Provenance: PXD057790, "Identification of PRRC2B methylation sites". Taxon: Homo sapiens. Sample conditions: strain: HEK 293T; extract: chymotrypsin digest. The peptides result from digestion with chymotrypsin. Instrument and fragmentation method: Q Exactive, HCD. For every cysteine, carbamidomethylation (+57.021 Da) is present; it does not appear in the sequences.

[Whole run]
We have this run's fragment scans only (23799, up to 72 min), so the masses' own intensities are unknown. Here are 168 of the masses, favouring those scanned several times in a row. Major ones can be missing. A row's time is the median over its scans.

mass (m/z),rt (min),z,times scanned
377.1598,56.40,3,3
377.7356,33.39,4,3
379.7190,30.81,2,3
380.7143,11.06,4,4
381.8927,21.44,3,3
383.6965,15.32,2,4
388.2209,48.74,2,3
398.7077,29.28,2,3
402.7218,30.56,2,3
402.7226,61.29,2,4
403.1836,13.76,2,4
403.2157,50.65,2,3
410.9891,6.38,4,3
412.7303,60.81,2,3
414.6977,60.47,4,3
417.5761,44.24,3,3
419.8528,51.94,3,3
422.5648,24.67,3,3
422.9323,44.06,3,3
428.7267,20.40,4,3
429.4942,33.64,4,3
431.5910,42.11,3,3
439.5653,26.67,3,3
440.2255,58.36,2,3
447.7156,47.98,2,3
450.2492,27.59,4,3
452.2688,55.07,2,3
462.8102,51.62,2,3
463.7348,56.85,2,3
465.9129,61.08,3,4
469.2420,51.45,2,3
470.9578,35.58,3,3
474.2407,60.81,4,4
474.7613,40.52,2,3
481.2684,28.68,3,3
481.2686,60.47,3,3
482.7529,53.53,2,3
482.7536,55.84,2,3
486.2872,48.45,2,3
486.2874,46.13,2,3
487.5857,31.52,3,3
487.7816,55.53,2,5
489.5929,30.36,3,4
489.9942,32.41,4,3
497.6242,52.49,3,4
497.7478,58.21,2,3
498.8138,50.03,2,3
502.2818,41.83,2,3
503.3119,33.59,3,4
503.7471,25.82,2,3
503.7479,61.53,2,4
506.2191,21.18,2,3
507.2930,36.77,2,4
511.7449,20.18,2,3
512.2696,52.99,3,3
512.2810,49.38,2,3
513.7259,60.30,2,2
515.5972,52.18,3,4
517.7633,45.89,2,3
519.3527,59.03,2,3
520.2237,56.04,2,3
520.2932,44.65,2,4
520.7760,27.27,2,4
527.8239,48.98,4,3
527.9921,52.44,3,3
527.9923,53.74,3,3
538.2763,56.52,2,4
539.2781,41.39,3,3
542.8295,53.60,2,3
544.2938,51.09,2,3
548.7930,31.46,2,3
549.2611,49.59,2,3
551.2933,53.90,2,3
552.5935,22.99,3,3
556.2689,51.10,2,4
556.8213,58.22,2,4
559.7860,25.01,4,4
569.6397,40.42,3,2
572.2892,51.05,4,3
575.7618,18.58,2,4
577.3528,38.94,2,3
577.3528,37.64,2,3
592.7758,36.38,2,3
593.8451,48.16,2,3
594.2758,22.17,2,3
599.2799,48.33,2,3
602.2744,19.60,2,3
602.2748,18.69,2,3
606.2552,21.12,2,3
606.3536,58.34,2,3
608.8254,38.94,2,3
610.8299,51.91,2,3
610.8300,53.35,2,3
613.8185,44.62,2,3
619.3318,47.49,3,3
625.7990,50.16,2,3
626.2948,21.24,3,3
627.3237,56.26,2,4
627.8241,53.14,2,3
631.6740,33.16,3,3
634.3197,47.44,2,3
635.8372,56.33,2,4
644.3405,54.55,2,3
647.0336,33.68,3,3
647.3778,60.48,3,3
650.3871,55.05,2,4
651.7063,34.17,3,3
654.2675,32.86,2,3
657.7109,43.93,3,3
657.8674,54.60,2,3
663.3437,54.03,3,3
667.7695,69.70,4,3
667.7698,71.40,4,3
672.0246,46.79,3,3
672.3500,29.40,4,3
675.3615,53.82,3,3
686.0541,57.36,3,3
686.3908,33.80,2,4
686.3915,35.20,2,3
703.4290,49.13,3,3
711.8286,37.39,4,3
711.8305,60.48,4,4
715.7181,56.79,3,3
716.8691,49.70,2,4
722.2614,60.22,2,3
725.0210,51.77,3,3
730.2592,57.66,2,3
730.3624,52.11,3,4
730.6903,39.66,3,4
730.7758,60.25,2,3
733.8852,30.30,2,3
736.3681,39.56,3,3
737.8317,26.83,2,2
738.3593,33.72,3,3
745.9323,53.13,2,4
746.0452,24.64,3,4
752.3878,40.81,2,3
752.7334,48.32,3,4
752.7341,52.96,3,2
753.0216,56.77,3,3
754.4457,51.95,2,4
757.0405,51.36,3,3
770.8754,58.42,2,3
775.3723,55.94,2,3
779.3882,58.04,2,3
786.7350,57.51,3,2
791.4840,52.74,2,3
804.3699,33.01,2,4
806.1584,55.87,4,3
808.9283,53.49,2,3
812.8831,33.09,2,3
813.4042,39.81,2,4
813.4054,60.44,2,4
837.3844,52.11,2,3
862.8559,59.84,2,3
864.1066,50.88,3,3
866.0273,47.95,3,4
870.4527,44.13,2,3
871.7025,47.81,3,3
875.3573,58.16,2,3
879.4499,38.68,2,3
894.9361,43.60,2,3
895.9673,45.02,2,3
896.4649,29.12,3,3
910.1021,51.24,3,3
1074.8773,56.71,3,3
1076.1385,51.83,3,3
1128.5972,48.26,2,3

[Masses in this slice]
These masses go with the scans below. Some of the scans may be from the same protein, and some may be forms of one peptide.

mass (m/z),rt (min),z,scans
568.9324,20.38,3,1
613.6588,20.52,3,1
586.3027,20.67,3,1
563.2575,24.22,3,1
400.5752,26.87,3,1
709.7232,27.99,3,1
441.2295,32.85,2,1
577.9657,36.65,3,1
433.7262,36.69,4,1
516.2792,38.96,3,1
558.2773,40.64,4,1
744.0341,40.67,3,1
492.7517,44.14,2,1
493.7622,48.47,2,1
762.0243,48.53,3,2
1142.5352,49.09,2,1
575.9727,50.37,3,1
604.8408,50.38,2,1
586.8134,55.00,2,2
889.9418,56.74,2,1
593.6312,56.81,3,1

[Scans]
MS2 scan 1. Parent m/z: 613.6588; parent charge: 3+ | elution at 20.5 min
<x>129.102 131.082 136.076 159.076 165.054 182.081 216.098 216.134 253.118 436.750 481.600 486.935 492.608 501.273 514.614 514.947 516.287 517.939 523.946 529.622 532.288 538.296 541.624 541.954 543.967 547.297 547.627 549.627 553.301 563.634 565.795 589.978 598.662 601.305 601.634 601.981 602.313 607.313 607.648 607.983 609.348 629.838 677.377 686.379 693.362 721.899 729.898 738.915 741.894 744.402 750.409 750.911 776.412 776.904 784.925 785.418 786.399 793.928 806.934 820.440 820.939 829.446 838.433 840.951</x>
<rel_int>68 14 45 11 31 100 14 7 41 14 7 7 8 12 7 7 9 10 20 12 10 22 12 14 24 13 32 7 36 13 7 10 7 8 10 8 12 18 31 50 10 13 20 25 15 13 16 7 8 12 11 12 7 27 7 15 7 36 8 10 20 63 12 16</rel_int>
Identified fragments:
182.08 → y1+ +Y
253.12 → y2+ +A
838.43 → y7+
776.90 → y13++
840.95 → y14++ +K
589.98 → y15+++ +S
159.08 → b2+ +AS
744.40 → b7+
436.75 → b8++ +K
501.27 → b9++ +E
565.80 → b10++ +E
629.84 → b11++ +K
686.38 → b12++ +L
729.90 → b13++ +S
793.93 → b14++ +Q
829.45 → b15++ +A
677.38 → b12-H2O++
784.93 → b14-H2O++
785.42 → b14-NH3++
820.44 → b15-H2O++
820.94 → b15-NH3++
131.08 → a2+
607.65 → parent-H2O+++
607.98 → parent-NH3+++
216.10 → internal SQ
216.13 → internal SK
136.08 → immonium Y
Proposed peptide: ASKARTEKEEKLSQAY, very strong
From: Protein LSM12 (LSM12, Q3MHD2)

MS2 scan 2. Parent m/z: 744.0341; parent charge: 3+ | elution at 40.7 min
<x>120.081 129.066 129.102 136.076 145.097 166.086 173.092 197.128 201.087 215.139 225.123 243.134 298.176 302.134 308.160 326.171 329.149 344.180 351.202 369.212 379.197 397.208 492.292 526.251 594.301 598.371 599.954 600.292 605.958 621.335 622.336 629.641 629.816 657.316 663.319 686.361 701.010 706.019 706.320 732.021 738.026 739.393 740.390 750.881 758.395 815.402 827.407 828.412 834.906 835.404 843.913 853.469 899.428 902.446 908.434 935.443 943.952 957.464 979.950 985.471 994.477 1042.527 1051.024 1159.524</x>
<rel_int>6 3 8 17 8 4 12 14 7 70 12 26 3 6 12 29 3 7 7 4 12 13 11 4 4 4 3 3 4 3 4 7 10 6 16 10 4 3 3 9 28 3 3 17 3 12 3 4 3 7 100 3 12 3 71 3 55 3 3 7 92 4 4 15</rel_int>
Identified fragments:
166.09 → y1+ +F
492.29 → y4+ +ARV
621.34 → y5+ +E
758.40 → y6+ +H
902.45 → y8+ +GS
594.30 → y10++ +RE
629.82 → y11++ +A
686.36 → y12++ +I
750.88 → y13++ +E
815.40 → y14++ +E
843.91 → y15++ +G
908.43 → y16++ +E
943.95 → y17++ +A
629.64 → y17+++
994.48 → y18++ +T
663.32 → y18+++
1051.02 → y19++ +L
701.01 → y19+++
243.13 → b2+ +EL
344.18 → b3+ +T
600.29 → b11++
740.39 → y6-H2O+
834.91 → y15-H2O++
835.40 → y15-NH3++
899.43 → y16-H2O++
935.44 → y17-NH3++
985.47 → y18-H2O++
225.12 → b2-H2O+
326.17 → b3-H2O+
397.21 → b4-H2O+
526.25 → b5-H2O+
215.14 → a2+
738.03 → parent-H2O+++
145.10 → internal TA-CO
173.09 → internal TA
201.09 → internal AE
302.13 → internal TAE
120.08 → immonium F
Proposed peptide: ELTAEGEEIAREGSHEARVF, strong
From: Phenylalanine--tRNA ligase alpha subunit (FARSA, Q9Y285)

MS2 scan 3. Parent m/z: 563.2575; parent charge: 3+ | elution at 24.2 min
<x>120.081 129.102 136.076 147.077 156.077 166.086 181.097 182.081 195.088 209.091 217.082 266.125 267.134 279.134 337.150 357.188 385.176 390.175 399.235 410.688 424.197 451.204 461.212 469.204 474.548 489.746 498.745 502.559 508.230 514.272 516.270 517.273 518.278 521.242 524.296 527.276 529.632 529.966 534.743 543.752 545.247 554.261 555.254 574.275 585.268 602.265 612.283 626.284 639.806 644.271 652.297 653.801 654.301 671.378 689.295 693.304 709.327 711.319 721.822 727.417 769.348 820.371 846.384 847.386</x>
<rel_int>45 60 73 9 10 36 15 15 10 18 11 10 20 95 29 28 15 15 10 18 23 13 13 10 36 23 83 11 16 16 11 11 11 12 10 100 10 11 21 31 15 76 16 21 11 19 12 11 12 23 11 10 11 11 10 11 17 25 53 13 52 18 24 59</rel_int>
Identified fragments:
166.09 → y1+ +F
267.13 → y2+ +T
543.75 → y9++
612.28 → y10++ +H
209.09 → b2+ +[-17.0265]-QP
337.15 → b3+ +Q
602.27 → b5+ +QH
521.24 → b9++
585.27 → b10++ +Q
653.80 → b11++ +H
711.32 → b12++ +D
534.74 → y9-H2O++
181.10 → a2+
574.28 → a5+
120.08 → immonium F
654.30 → b11++ M+1
Proposed peptide: [-17.0265]-QPQQHPARDQHDTF, very strong
From: Phenylalanine--tRNA ligase alpha subunit (FARSA, Q9Y285)

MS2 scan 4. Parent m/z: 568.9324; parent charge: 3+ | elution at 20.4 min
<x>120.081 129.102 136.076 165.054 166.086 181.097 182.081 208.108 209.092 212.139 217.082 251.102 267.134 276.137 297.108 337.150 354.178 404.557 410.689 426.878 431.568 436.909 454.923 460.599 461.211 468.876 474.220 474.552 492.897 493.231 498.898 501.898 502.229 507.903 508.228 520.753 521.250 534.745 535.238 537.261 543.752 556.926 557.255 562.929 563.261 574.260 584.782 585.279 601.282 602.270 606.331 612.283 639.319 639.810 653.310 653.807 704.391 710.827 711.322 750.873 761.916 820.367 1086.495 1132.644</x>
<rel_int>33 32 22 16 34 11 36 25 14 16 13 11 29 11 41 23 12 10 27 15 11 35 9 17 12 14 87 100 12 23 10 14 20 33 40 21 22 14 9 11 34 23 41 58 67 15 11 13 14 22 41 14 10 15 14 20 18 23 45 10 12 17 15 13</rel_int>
Compared with scan 3, the neutral mass is about 17.02 Da heavier. Recurring here: scan 3's y1+, y2+, y9++ and y10++. Shifted by that mass: scan 3's b3+ to 354.18.
Identified fragments:
166.09 → y1+ +F
267.13 → y2+ +T
1086.50 → y9+
543.75 → y9++
612.28 → y10++ +H
354.18 → b3+ +QPQ
534.75 → y9-H2O++
535.24 → y9-NH3++
208.11 → b2-H2O+
209.09 → b2-NH3+
337.15 → b3-NH3+
601.28 → b5-H2O+
602.27 → b5-NH3+
520.75 → b9-H2O++
521.25 → b9-NH3++
584.78 → b10-H2O++
585.28 → b10-NH3++
653.31 → b11-H2O++
653.81 → b11-NH3++
710.83 → b12-H2O++
711.32 → b12-NH3++
562.93 → parent-H2O+++
563.26 → parent-NH3+++
120.08 → immonium F
Proposed peptide: QPQQHPARDQHDTF, strong
From: Phenylalanine--tRNA ligase alpha subunit (FARSA, Q9Y285)

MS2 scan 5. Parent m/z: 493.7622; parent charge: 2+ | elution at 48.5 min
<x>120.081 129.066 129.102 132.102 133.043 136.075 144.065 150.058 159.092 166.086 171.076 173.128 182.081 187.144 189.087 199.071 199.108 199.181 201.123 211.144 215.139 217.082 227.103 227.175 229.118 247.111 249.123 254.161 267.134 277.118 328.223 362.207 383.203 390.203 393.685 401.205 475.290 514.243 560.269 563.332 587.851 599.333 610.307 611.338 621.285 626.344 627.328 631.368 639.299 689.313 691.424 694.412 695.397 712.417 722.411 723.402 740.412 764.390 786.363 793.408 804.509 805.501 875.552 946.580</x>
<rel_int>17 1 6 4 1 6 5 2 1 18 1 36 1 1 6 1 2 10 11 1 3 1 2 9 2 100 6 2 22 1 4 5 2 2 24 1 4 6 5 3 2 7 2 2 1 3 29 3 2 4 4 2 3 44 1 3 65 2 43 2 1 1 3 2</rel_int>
Identified fragments:
150.06 → y1+ +M
247.11 → y2+ +P
254.16 → b2+ +RP
383.20 → b3+ +E
514.24 → b4+ +M
627.33 → b5+ +L
740.41 → b6+ +L
610.31 → b5-NH3+
599.33 → a5+
712.42 → a6+
Proposed peptide: RPEMLLPM, very strong
From: Phenylalanine--tRNA ligase alpha subunit (FARSA, Q9Y285)

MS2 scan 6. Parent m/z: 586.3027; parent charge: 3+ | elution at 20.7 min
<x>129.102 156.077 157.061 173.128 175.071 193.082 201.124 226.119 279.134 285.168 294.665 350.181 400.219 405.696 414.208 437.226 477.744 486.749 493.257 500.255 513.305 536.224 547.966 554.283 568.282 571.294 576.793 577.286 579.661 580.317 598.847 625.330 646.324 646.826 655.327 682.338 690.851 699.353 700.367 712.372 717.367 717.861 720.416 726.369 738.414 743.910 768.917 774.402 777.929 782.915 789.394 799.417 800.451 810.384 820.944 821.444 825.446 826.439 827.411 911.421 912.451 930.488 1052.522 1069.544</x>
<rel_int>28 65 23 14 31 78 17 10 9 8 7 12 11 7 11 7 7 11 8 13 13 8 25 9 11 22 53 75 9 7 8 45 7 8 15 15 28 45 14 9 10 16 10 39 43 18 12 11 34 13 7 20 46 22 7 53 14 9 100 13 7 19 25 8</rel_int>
Identified fragments:
193.08 → y2+ +SS
577.29 → y6+
930.49 → y9+ +PQK
285.17 → b2+ +QR
500.26 → b4+ +SQ
571.29 → b5+ +A
699.35 → b6+ +Q
350.18 → b6++
827.41 → b7+ +Q
414.21 → b7++
1052.52 → b9+ +PQ
655.33 → b11++ +KE
690.85 → b12++ +A
726.37 → b13++ +A
782.92 → b14++ +L
826.44 → b15++ +S
175.07 → y2-H2O+
810.38 → b7-NH3+
405.70 → b7-NH3++
646.32 → b11-H2O++
646.83 → b11-NH3++
717.37 → b13-H2O++
717.86 → b13-NH3++
774.40 → b14-NH3++
799.42 → a7+
173.13 → internal LS-CO
201.12 → internal LS
226.12 → internal QP
400.22 → internal KEAA
625.33 → internal PQKEAA
Proposed peptide: QRSQAQQPQKEAALSS, very strong
From: Protein LSM12 (LSM12, Q3MHD2)

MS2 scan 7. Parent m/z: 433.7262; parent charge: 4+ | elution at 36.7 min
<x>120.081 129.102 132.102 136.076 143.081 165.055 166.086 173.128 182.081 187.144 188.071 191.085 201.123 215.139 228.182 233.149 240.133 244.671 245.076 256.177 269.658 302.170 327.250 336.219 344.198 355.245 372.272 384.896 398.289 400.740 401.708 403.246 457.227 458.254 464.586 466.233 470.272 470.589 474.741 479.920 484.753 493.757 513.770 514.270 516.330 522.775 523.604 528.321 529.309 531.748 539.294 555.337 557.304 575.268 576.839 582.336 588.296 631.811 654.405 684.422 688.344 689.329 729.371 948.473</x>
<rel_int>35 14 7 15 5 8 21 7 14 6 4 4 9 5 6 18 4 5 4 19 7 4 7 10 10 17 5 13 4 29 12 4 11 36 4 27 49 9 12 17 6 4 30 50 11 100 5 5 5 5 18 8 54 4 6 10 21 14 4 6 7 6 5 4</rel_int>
Identified fragments:
132.10 → y1+ +L
336.22 → y5++
400.74 → y6++ +E
458.25 → y7++ +D
522.78 → y8++ +E
588.30 → y9++ +M
631.81 → y10++ +S
689.33 → y11++ +D
256.18 → b2+ +RV
355.25 → b3+ +V
470.27 → b4+ +D
557.30 → b5+ +S
688.34 → b6+ +M
555.34 → y4-NH3+
654.41 → y5-NH3+
513.77 → y8-H2O++
120.08 → b2-NH3++
539.29 → b5-H2O+
228.18 → a2+
327.25 → a3+
529.31 → a5+
245.08 → internal ED
Proposed peptide: RVVDSMEDEVQRRL, very strong
From: Phenylalanine--tRNA ligase alpha subunit (FARSA, Q9Y285)

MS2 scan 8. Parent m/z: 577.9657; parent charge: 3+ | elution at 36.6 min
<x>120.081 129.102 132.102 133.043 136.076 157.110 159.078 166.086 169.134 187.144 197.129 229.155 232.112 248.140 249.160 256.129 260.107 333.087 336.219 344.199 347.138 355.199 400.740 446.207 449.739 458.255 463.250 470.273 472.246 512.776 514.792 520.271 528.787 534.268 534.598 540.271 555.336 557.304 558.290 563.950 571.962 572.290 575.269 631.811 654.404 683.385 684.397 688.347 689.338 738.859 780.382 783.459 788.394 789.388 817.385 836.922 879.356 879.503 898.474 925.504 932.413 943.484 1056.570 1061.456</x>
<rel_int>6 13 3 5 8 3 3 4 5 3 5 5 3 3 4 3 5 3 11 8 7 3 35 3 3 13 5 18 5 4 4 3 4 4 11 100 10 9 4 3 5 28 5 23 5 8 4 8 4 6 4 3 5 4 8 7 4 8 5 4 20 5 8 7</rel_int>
Same neutral mass as scan 7, at another charge and at about the same time. The peaks in common include that scan's b4+, b5+, b6+, y1+, y5++, y6++, y7++ and y10++.
Identified fragments:
132.10 → y1+ +L
336.22 → y5++
400.74 → y6++ +E
458.26 → y7++ +D
631.81 → y10++ +SME
738.86 → y12++ +VD
788.39 → y13++ +V
470.27 → b4+
557.30 → b5+ +S
688.35 → b6+ +M
817.39 → b7+ +E
932.41 → b8+ +D
1061.46 → b9+ +E
555.34 → y4-NH3+
654.40 → y5-NH3+
898.47 → y7-NH3+
449.74 → y7-NH3++
120.08 → b2-NH3++
789.39 → a7+
571.96 → parent-H2O+++
572.29 → parent-NH3+++
Proposed peptide: RVVDSMEDEVQRRL, very strong
From: Phenylalanine--tRNA ligase alpha subunit (FARSA, Q9Y285)

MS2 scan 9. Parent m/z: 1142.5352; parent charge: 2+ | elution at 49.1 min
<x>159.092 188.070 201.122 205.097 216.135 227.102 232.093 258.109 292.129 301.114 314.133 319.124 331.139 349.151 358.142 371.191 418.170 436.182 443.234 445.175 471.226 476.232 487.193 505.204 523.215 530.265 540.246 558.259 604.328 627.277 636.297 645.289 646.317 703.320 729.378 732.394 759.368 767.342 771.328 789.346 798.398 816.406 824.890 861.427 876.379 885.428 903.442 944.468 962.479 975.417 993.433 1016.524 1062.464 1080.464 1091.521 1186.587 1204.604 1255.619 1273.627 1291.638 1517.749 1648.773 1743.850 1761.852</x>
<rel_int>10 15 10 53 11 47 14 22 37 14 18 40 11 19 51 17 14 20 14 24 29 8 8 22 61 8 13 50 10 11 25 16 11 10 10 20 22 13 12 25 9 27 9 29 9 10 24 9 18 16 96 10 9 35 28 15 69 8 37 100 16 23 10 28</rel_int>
Identified fragments:
205.10 → y1+ +W
292.13 → y2+ +S
349.15 → y3+ +G
436.18 → y4+ +S
523.22 → y5+ +S
636.30 → y6+ +I
767.34 → y7+ +M
993.43 → y9+ +PE
1080.46 → y10+ +S
476.23 → b5+
604.33 → b6+ +K
732.39 → b7+ +Q
861.43 → b8+ +E
962.48 → b9+ +T
1091.52 → b10+ +E
1204.60 → b11+ +L
1291.64 → b12+ +S
646.32 → b12++
759.37 → b14++ +PE
1648.77 → b15+ +M
824.89 → b15++
1761.85 → b16+ +I
331.14 → y3-H2O+
418.17 → y4-H2O+
505.20 → y5-H2O+
975.42 → y9-H2O+
1062.46 → y10-H2O+
258.11 → b3-H2O+
371.19 → b4-H2O+
944.47 → b9-H2O+
1186.59 → b11-H2O+
1273.63 → b12-H2O+
1743.85 → b16-H2O+
201.12 → internal SI
216.14 → internal SK
227.10 → internal PE
232.09 → internal SSG
314.13 → internal SPE
319.12 → internal SSGS
358.14 → internal PEM
445.18 → internal SPEM
471.23 → internal PEMI
558.26 → internal PEMIS
645.29 → internal PEMISS
159.09 → immonium W
Proposed peptide: STSISKQETELSPEMISSGSW, very strong
From: Phenylalanine--tRNA ligase alpha subunit (FARSA, Q9Y285)

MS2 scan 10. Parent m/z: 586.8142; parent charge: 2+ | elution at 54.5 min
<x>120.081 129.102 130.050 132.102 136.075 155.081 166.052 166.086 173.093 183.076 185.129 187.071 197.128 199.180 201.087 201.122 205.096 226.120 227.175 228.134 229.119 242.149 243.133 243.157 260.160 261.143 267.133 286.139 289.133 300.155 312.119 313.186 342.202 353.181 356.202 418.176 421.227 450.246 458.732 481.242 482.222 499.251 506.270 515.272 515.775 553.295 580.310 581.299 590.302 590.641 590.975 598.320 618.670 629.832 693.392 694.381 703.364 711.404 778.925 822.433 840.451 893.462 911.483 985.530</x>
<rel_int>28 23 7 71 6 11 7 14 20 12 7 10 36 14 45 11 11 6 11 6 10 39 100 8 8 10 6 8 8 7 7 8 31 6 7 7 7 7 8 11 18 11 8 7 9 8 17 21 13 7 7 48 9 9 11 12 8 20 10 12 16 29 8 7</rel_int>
Identified fragments:
132.10 → y1+ +L
261.14 → y2+ +E
313.19 → b3+ +QAL
499.25 → b5+ +GE
598.32 → b6+ +V
711.40 → b7+ +I
840.45 → b8+ +E
911.48 → b9+ +A
243.13 → y2-H2O+
183.08 → b2-NH3+
353.18 → b4-NH3+
481.24 → b5-H2O+
482.22 → b5-NH3+
580.31 → b6-H2O+
581.30 → b6-NH3+
693.39 → b7-H2O+
694.38 → b7-NH3+
822.43 → b8-H2O+
173.09 → internal EA-CO
185.13 → internal AL
187.07 → internal GE
201.09 → internal EA
201.12 → internal EV-CO
229.12 → internal EV
242.15 → internal ALG
286.14 → internal GEV
300.16 → internal LGE
342.20 → internal EVI
Proposed peptide: QALGEVIEAEL picked at isotope +1, very strong
From: Phenylalanine--tRNA ligase alpha subunit (FARSA, Q9Y285)

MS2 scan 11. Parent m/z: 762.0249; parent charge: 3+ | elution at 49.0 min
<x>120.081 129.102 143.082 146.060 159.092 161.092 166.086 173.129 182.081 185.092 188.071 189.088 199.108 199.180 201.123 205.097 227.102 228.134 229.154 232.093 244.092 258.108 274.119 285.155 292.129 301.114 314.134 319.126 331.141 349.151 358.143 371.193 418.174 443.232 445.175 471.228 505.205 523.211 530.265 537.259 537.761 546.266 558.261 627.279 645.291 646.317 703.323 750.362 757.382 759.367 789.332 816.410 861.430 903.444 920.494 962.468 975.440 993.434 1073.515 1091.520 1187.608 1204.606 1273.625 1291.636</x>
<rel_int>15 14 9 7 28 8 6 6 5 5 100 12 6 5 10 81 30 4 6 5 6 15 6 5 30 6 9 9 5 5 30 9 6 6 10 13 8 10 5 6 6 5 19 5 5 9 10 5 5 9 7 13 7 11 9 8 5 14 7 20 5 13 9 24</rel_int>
The same neutral mass as scan 9, in a different charge state and at about the same time. Shared peaks include that scan's b12+, b12++, b14++, y1+, y2+, y3+, y5+ and y9+.
Identified fragments:
205.10 → y1+ +W
292.13 → y2+ +S
349.15 → y3+ +G
523.21 → y5+ +SS
993.43 → y9+
189.09 → b2+ +ST
861.43 → b8+
1091.52 → b10+ +TE
546.27 → b10++
1204.61 → b11+ +L
1291.64 → b12+ +S
646.32 → b12++
759.37 → b14++ +PE
274.12 → y2-H2O+
331.14 → y3-H2O+
418.17 → y4-H2O+
505.21 → y5-H2O+
258.11 → b3-H2O+
371.19 → b4-H2O+
1073.52 → b10-H2O+
537.26 → b10-H2O++
1273.63 → b12-H2O+
750.36 → b14-H2O++
161.09 → a2+
173.13 → internal SI-CO
185.09 → internal SP
199.11 → internal PE-CO
201.12 → internal SI
227.10 → internal PE
232.09 → internal SSG
314.13 → internal SPE
319.13 → internal SSGS
358.14 → internal PEM
445.18 → internal SPEM
471.23 → internal PEMI
558.26 → internal PEMIS
645.29 → internal PEMISS
159.09 → immonium W
537.76 → b10-H2O++ M+1
Proposed peptide: STSISKQETELSPEMISSGSW, very strong
From: Phenylalanine--tRNA ligase alpha subunit (FARSA, Q9Y285)

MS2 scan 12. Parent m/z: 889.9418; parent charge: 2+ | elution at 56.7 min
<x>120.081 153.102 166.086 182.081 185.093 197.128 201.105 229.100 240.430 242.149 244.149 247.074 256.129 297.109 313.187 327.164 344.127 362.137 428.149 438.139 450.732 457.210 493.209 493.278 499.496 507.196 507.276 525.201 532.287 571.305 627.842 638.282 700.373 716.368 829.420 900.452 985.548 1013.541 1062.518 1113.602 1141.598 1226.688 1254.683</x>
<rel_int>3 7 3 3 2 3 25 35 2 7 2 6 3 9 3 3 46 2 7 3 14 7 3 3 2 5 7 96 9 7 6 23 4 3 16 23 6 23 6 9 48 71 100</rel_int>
Identified fragments:
182.08 → y1+ +Y
297.11 → y2+ +D
428.15 → y3+ +M
525.20 → y4+ +P
638.28 → y5+ +L
532.29 → b4+
700.37 → b6+ +PA
829.42 → b7+ +E
900.45 → b8+ +A
450.73 → b8++
1013.54 → b9+ +L
507.28 → b9++
1141.60 → b10+ +Q
571.31 → b10++
1254.68 → b11+ +L
627.84 → b11++
507.20 → y4-H2O+
985.55 → a9+
1113.60 → a10+
1226.69 → a11+
201.11 → internal PM-CO
229.10 → internal PM
242.15 → internal LQ
247.07 → internal MD
313.19 → internal ALQ
344.13 → internal PMD
457.21 → internal LPMD
120.08 → immonium F
Proposed peptide: FLRDPAEALQLPMDY, very strong
From: Phenylalanine--tRNA ligase alpha subunit (FARSA, Q9Y285)

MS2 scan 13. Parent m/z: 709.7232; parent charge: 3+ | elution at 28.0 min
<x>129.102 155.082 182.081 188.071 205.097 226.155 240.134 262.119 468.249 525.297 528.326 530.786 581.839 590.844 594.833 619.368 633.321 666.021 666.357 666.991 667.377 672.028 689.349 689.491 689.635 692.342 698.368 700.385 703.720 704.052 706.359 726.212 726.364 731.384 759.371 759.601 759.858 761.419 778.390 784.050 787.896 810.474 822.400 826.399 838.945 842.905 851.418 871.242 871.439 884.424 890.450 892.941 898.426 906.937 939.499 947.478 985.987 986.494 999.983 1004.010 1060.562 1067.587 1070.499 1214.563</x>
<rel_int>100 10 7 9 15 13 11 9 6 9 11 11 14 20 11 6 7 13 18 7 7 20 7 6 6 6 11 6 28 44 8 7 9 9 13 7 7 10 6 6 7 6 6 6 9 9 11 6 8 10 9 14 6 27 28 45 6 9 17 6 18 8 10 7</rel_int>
Identified fragments:
633.32 → y5+
761.42 → y6+ +K
890.45 → y7+ +E
947.48 → y8+ +G
1060.56 → y9+ +L
530.79 → y9++
594.83 → y10++ +K
939.50 → b9+
1067.59 → b10+ +K
590.84 → b11++ +L
525.30 → b10-H2O++
581.84 → b11-H2O++
703.72 → parent-H2O+++
704.05 → parent-NH3+++
Proposed peptide: QLVRGGQAEKLGEKERSEL, strong
From: Phenylalanine--tRNA ligase alpha subunit (FARSA, Q9Y285)

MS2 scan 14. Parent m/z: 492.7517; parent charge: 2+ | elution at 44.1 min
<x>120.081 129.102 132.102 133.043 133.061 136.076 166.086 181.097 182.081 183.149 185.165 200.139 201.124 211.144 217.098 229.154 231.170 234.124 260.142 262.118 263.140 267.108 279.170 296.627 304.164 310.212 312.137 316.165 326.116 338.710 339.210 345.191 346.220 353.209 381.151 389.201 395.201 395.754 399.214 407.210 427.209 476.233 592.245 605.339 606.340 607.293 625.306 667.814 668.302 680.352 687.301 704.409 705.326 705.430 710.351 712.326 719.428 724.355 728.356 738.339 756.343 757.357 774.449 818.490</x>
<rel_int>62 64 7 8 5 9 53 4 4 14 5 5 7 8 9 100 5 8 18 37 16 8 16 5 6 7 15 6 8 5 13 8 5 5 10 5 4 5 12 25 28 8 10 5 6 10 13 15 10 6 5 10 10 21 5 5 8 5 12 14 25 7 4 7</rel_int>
Identified fragments:
132.10 → y1+ +L
229.15 → y2+ +P
427.21 → b4+
625.31 → b6+ +PT
756.34 → b7+ +M
211.14 → y2-H2O+
607.29 → b6-H2O+
738.34 → b7-H2O+
399.21 → a4+
728.36 → a7+
120.08 → immonium F
Proposed peptide: AAFHPTMPL, strong
From: Coatomer subunit alpha (COPA, P53621)

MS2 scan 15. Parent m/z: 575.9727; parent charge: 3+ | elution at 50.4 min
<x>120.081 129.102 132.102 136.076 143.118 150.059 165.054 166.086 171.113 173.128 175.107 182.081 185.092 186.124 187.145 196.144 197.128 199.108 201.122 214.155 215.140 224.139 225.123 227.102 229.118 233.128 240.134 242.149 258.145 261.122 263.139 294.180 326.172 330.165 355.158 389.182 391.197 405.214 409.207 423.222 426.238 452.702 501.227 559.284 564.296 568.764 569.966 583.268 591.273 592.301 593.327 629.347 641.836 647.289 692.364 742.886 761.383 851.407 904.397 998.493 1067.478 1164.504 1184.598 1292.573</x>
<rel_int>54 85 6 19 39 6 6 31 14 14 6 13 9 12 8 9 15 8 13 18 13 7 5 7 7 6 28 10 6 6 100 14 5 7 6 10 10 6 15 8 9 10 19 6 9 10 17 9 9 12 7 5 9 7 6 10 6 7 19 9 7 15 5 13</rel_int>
Identified fragments:
166.09 → y1+ +F
294.18 → y2+ +K
423.22 → y3+ +E
593.33 → y5+ +AV
851.41 → y7+ +EE
592.30 → y10++ +GKF
641.84 → y11++ +V
692.36 → y12++ +T
742.89 → y13++ +T
242.15 → b2+ +QL
405.21 → y3-H2O+
224.14 → b2-H2O+
225.12 → b2-NH3+
326.17 → b3-NH3+
426.24 → b4-H2O+
214.16 → a2+
569.97 → parent-H2O+++
240.13 → internal TVG-H2O
258.15 → internal TVG
120.08 → immonium F
Proposed peptide: QLTTVGKFEEAVEKF, very strong
From: Coatomer subunit alpha (COPA, P53621)

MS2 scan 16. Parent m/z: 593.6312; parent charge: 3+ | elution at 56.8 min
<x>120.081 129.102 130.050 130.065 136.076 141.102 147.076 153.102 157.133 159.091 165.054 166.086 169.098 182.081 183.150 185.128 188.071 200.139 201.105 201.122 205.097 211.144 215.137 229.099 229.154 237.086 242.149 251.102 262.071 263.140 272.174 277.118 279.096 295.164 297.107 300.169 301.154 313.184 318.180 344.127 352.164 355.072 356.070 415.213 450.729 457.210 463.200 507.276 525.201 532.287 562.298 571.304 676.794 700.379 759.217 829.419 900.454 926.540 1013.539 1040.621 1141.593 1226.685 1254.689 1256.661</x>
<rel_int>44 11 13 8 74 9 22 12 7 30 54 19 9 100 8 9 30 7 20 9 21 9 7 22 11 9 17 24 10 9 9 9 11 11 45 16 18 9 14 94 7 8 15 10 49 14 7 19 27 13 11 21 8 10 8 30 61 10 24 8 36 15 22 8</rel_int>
The same neutral mass as scan 12, at another charge and at about the same time. Recurring here: scan 12's b9+, b9++, b10+, b10++, b11+, y1+, y2+ and y4+.
Identified fragments:
182.08 → y1+ +Y
297.11 → y2+ +D
525.20 → y4+ +PM
532.29 → b4+
700.38 → b6+ +PA
829.42 → b7+ +E
415.21 → b7++
900.45 → b8+ +A
450.73 → b8++
1013.54 → b9+ +L
507.28 → b9++
1141.59 → b10+ +Q
571.30 → b10++
1254.69 → b11+ +L
279.10 → y2-H2O+
562.30 → b10-H2O++
1226.69 → a11+
141.10 → internal PA-CO
157.13 → internal AL-CO
169.10 → internal PA
183.15 → internal LP-CO
185.13 → internal AL
201.11 → internal PM-CO
211.14 → internal LP
229.10 → internal PM
242.15 → internal LQ
313.18 → internal ALQ
344.13 → internal PMD
457.21 → internal LPMD
120.08 → immonium F
136.08 → immonium Y
Proposed peptide: FLRDPAEALQLPMDY, very strong
From: Phenylalanine--tRNA ligase alpha subunit (FARSA, Q9Y285)

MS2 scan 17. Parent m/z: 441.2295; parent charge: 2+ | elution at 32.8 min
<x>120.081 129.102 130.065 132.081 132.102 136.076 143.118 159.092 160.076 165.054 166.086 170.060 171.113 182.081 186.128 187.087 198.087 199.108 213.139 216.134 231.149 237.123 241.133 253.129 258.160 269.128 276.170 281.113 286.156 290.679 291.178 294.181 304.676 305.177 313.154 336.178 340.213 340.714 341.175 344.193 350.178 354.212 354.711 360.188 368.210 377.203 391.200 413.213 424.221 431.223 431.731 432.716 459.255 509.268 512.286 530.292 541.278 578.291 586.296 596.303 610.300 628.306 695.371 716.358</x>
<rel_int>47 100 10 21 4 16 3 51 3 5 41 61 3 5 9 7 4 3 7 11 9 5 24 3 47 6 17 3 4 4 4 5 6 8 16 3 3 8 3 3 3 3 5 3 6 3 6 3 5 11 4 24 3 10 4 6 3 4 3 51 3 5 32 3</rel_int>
Identified fragments:
166.09 → y1+ +F
237.12 → y2+ +A
509.27 → y5+ +KGS
596.30 → y6+ +S
695.37 → y7+ +V
286.16 → b2+ +WV
578.29 → y6-H2O+
541.28 → b5-NH3+
628.31 → b6-NH3+
350.18 → b7-NH3++
258.16 → a2+
432.72 → parent-NH3++
216.13 → internal SK
344.19 → internal KGSA
360.19 → internal SKGS
120.08 → immonium F
159.09 → immonium W
Proposed peptide: WVSKGSAF, strong
From: Phenylalanine--tRNA ligase alpha subunit (FARSA, Q9Y285)

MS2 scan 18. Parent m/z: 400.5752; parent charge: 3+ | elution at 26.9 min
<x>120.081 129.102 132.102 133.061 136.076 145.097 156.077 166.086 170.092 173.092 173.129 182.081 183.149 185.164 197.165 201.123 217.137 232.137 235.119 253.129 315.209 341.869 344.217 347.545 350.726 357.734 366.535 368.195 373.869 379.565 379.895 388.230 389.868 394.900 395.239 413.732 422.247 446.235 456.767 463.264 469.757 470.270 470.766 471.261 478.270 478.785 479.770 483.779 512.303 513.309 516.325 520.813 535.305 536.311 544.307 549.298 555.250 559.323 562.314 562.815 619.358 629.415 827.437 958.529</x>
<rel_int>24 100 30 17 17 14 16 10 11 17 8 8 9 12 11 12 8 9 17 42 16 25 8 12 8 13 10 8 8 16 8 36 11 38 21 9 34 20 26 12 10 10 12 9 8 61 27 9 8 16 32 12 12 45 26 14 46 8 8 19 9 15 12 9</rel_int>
Identified fragments:
132.10 → y1+ +L
357.73 → y6++
958.53 → y8+ +DE
479.77 → y8++
536.31 → y9++ +L
478.27 → b8++
470.77 → y8-H2O++
471.26 → y8-NH3++
235.12 → b4-NH3++
469.76 → b8-NH3++
394.90 → parent-NH3+++
Proposed peptide: KLDEARKNLL, very strong
From: Phenylalanine--tRNA ligase alpha subunit (FARSA, Q9Y285)

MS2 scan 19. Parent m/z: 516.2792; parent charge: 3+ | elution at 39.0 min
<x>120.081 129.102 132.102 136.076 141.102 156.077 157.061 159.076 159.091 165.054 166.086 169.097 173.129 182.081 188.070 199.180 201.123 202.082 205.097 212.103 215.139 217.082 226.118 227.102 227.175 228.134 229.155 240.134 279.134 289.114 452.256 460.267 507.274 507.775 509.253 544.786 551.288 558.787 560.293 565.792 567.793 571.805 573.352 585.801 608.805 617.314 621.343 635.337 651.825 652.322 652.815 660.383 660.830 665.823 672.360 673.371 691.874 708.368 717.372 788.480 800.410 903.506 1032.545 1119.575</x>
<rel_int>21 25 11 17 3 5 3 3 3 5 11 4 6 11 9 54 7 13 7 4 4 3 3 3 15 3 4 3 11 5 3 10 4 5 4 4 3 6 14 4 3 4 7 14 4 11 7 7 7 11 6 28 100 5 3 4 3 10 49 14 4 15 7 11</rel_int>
Identified fragments:
205.10 → y1+ +W
460.27 → y3+ +RV
573.35 → y4+ +I
660.38 → y5+ +S
788.48 → y6+ +K
903.51 → y7+ +D
452.26 → y7++
1032.55 → y8+ +E
1119.58 → y9+ +S
560.29 → y9++
617.31 → y10++ +N
660.83 → y11++ +S
717.37 → y12++ +L
227.18 → b2+ +IL
507.78 → y8-H2O++
551.29 → y9-H2O++
608.81 → y10-NH3++
651.83 → y11-H2O++
652.32 → y11-NH3++
708.37 → y12-H2O++
199.18 → a2+
173.13 → internal LS-CO
201.12 → internal LS
202.08 → internal SN
217.08 → internal SE
289.11 → internal SNS
159.09 → immonium W
Proposed peptide: ILSNSEDKSIRVW, very strong
From: Coatomer subunit alpha (COPA, P53621)

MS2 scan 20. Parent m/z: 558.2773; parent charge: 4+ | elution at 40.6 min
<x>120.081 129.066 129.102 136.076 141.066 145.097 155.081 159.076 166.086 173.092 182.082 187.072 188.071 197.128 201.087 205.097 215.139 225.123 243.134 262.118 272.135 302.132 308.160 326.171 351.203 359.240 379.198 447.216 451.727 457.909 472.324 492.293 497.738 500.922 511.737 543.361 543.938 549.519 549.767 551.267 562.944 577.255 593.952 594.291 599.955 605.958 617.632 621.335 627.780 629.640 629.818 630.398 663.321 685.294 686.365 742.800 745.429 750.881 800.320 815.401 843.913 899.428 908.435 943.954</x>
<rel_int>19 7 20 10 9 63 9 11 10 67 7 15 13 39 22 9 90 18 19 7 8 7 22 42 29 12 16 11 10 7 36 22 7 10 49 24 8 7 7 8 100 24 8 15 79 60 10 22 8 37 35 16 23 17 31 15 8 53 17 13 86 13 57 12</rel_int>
The same neutral mass as scan 2, in a different charge state and at about the same time. The peaks in common include that scan's y12++, y13++, y14++, y15++, y16++, y17++, y17+++ and y18+++.
Identified fragments:
166.09 → y1+ +F
492.29 → y4+ +ARV
621.34 → y5+ +E
451.73 → y8++ +GSH
629.82 → y11++ +ARE
686.37 → y12++ +I
457.91 → y12+++
750.88 → y13++ +E
500.92 → y13+++
815.40 → y14++ +E
543.94 → y14+++
843.91 → y15++ +G
562.94 → y15+++
908.44 → y16++ +E
605.96 → y16+++
943.95 → y17++ +A
629.64 → y17+++
663.32 → y18+++ +T
497.74 → y18++++
243.13 → b2+ +EL
899.43 → y16-H2O++
225.12 → b2-H2O+
326.17 → b3-H2O+
215.14 → a2+
145.10 → internal TA-CO
155.08 → internal TA-H2O
159.08 → internal EG-CO
173.09 → internal TA
187.07 → internal EG
201.09 → internal AE
302.13 → internal TAE
120.08 → immonium F
Proposed peptide: ELTAEGEEIAREGSHEARVF, strong
From: Phenylalanine--tRNA ligase alpha subunit (FARSA, Q9Y285)

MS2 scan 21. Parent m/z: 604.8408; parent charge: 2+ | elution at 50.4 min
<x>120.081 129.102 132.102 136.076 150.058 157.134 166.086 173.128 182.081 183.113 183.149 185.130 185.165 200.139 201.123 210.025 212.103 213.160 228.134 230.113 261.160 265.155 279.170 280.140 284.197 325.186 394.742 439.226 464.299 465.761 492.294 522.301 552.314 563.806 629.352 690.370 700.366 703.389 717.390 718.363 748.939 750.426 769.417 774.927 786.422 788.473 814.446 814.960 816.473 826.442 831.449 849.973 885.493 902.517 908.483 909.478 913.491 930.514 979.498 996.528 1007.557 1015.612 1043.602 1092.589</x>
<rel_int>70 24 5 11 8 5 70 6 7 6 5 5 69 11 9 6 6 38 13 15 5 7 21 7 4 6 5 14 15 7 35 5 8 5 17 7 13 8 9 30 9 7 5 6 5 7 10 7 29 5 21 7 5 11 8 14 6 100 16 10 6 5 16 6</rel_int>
Identified fragments:
166.09 → y1+ +F
279.17 → y2+ +L
717.39 → y6+
996.53 → y9+ +AAH
213.16 → b2+ +VL
284.20 → b3+ +A
492.29 → b5+ +AH
703.39 → b7+ +PN
816.47 → b8+ +L
930.51 → b9+ +N
465.76 → b9++
1043.60 → b10+ +L
522.30 → b10++
261.16 → y2-H2O+
700.37 → y6-NH3+
979.50 → y9-NH3+
1092.59 → y10-NH3+
913.49 → b9-NH3+
185.17 → a2+
464.30 → a5+
788.47 → a8+
902.52 → a9+
157.13 → internal LA-CO
185.13 → internal LA
200.14 → internal NL-CO
212.10 → internal PN
228.13 → internal NL
280.14 → internal AAH
325.19 → internal PNL
439.23 → internal PNLN
552.31 → internal PNLNL
120.08 → immonium F
Proposed peptide: VLAAHPNLNLF, very strong
From: Coatomer subunit alpha (COPA, P53621)

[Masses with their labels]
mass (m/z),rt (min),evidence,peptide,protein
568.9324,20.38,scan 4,QPQQHPARDQHDTF,FARSA
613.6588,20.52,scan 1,ASKARTEKEEKLSQAY,LSM12
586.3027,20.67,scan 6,QRSQAQQPQKEAALSS,LSM12
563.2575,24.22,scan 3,[-17.0265]-QPQQHPARDQHDTF,FARSA
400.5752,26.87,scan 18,KLDEARKNLL,FARSA
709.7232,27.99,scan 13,QLVRGGQAEKLGEKERSEL,FARSA
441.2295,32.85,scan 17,WVSKGSAF,FARSA
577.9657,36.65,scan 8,RVVDSMEDEVQRRL,FARSA
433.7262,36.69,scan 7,RVVDSMEDEVQRRL,FARSA
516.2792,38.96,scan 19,ILSNSEDKSIRVW,COPA
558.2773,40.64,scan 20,ELTAEGEEIAREGSHEARVF,FARSA
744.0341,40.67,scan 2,ELTAEGEEIAREGSHEARVF,FARSA
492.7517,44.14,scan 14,AAFHPTMPL,COPA
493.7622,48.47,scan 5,RPEMLLPM,FARSA
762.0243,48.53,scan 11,STSISKQETELSPEMISSGSW,FARSA
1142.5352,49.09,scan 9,STSISKQETELSPEMISSGSW,FARSA
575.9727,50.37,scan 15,QLTTVGKFEEAVEKF,COPA
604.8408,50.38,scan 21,VLAAHPNLNLF,COPA
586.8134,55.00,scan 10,QALGEVIEAEL picked at isotope +1,FARSA
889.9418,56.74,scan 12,FLRDPAEALQLPMDY,FARSA
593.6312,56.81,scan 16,FLRDPAEALQLPMDY,FARSA

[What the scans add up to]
- Scans 1 and 6: 2 peptides of Protein LSM12 (LSM12, Q3MHD2). These scans cover residues 88-103 and 180-195 of its 195 residues.
- Scans 2, 3, 4, 5, 7, 8, 9, 10, 11, 12, 13, 16, 17, 18 and 20: 10 peptides of Phenylalanine--tRNA ligase alpha subunit (FARSA, Q9Y285). These scans cover residues 45-55, 62-81, 127-159, 174-202, 264-292, 315-324 and 439-446 of its 508 residues.
- Scans 14, 15, 19 and 21: 4 peptides of Coatomer subunit alpha (COPA, P53621). These scans cover residues 211-219, 264-276, 296-306 and 1015-1029 of its 1224 residues.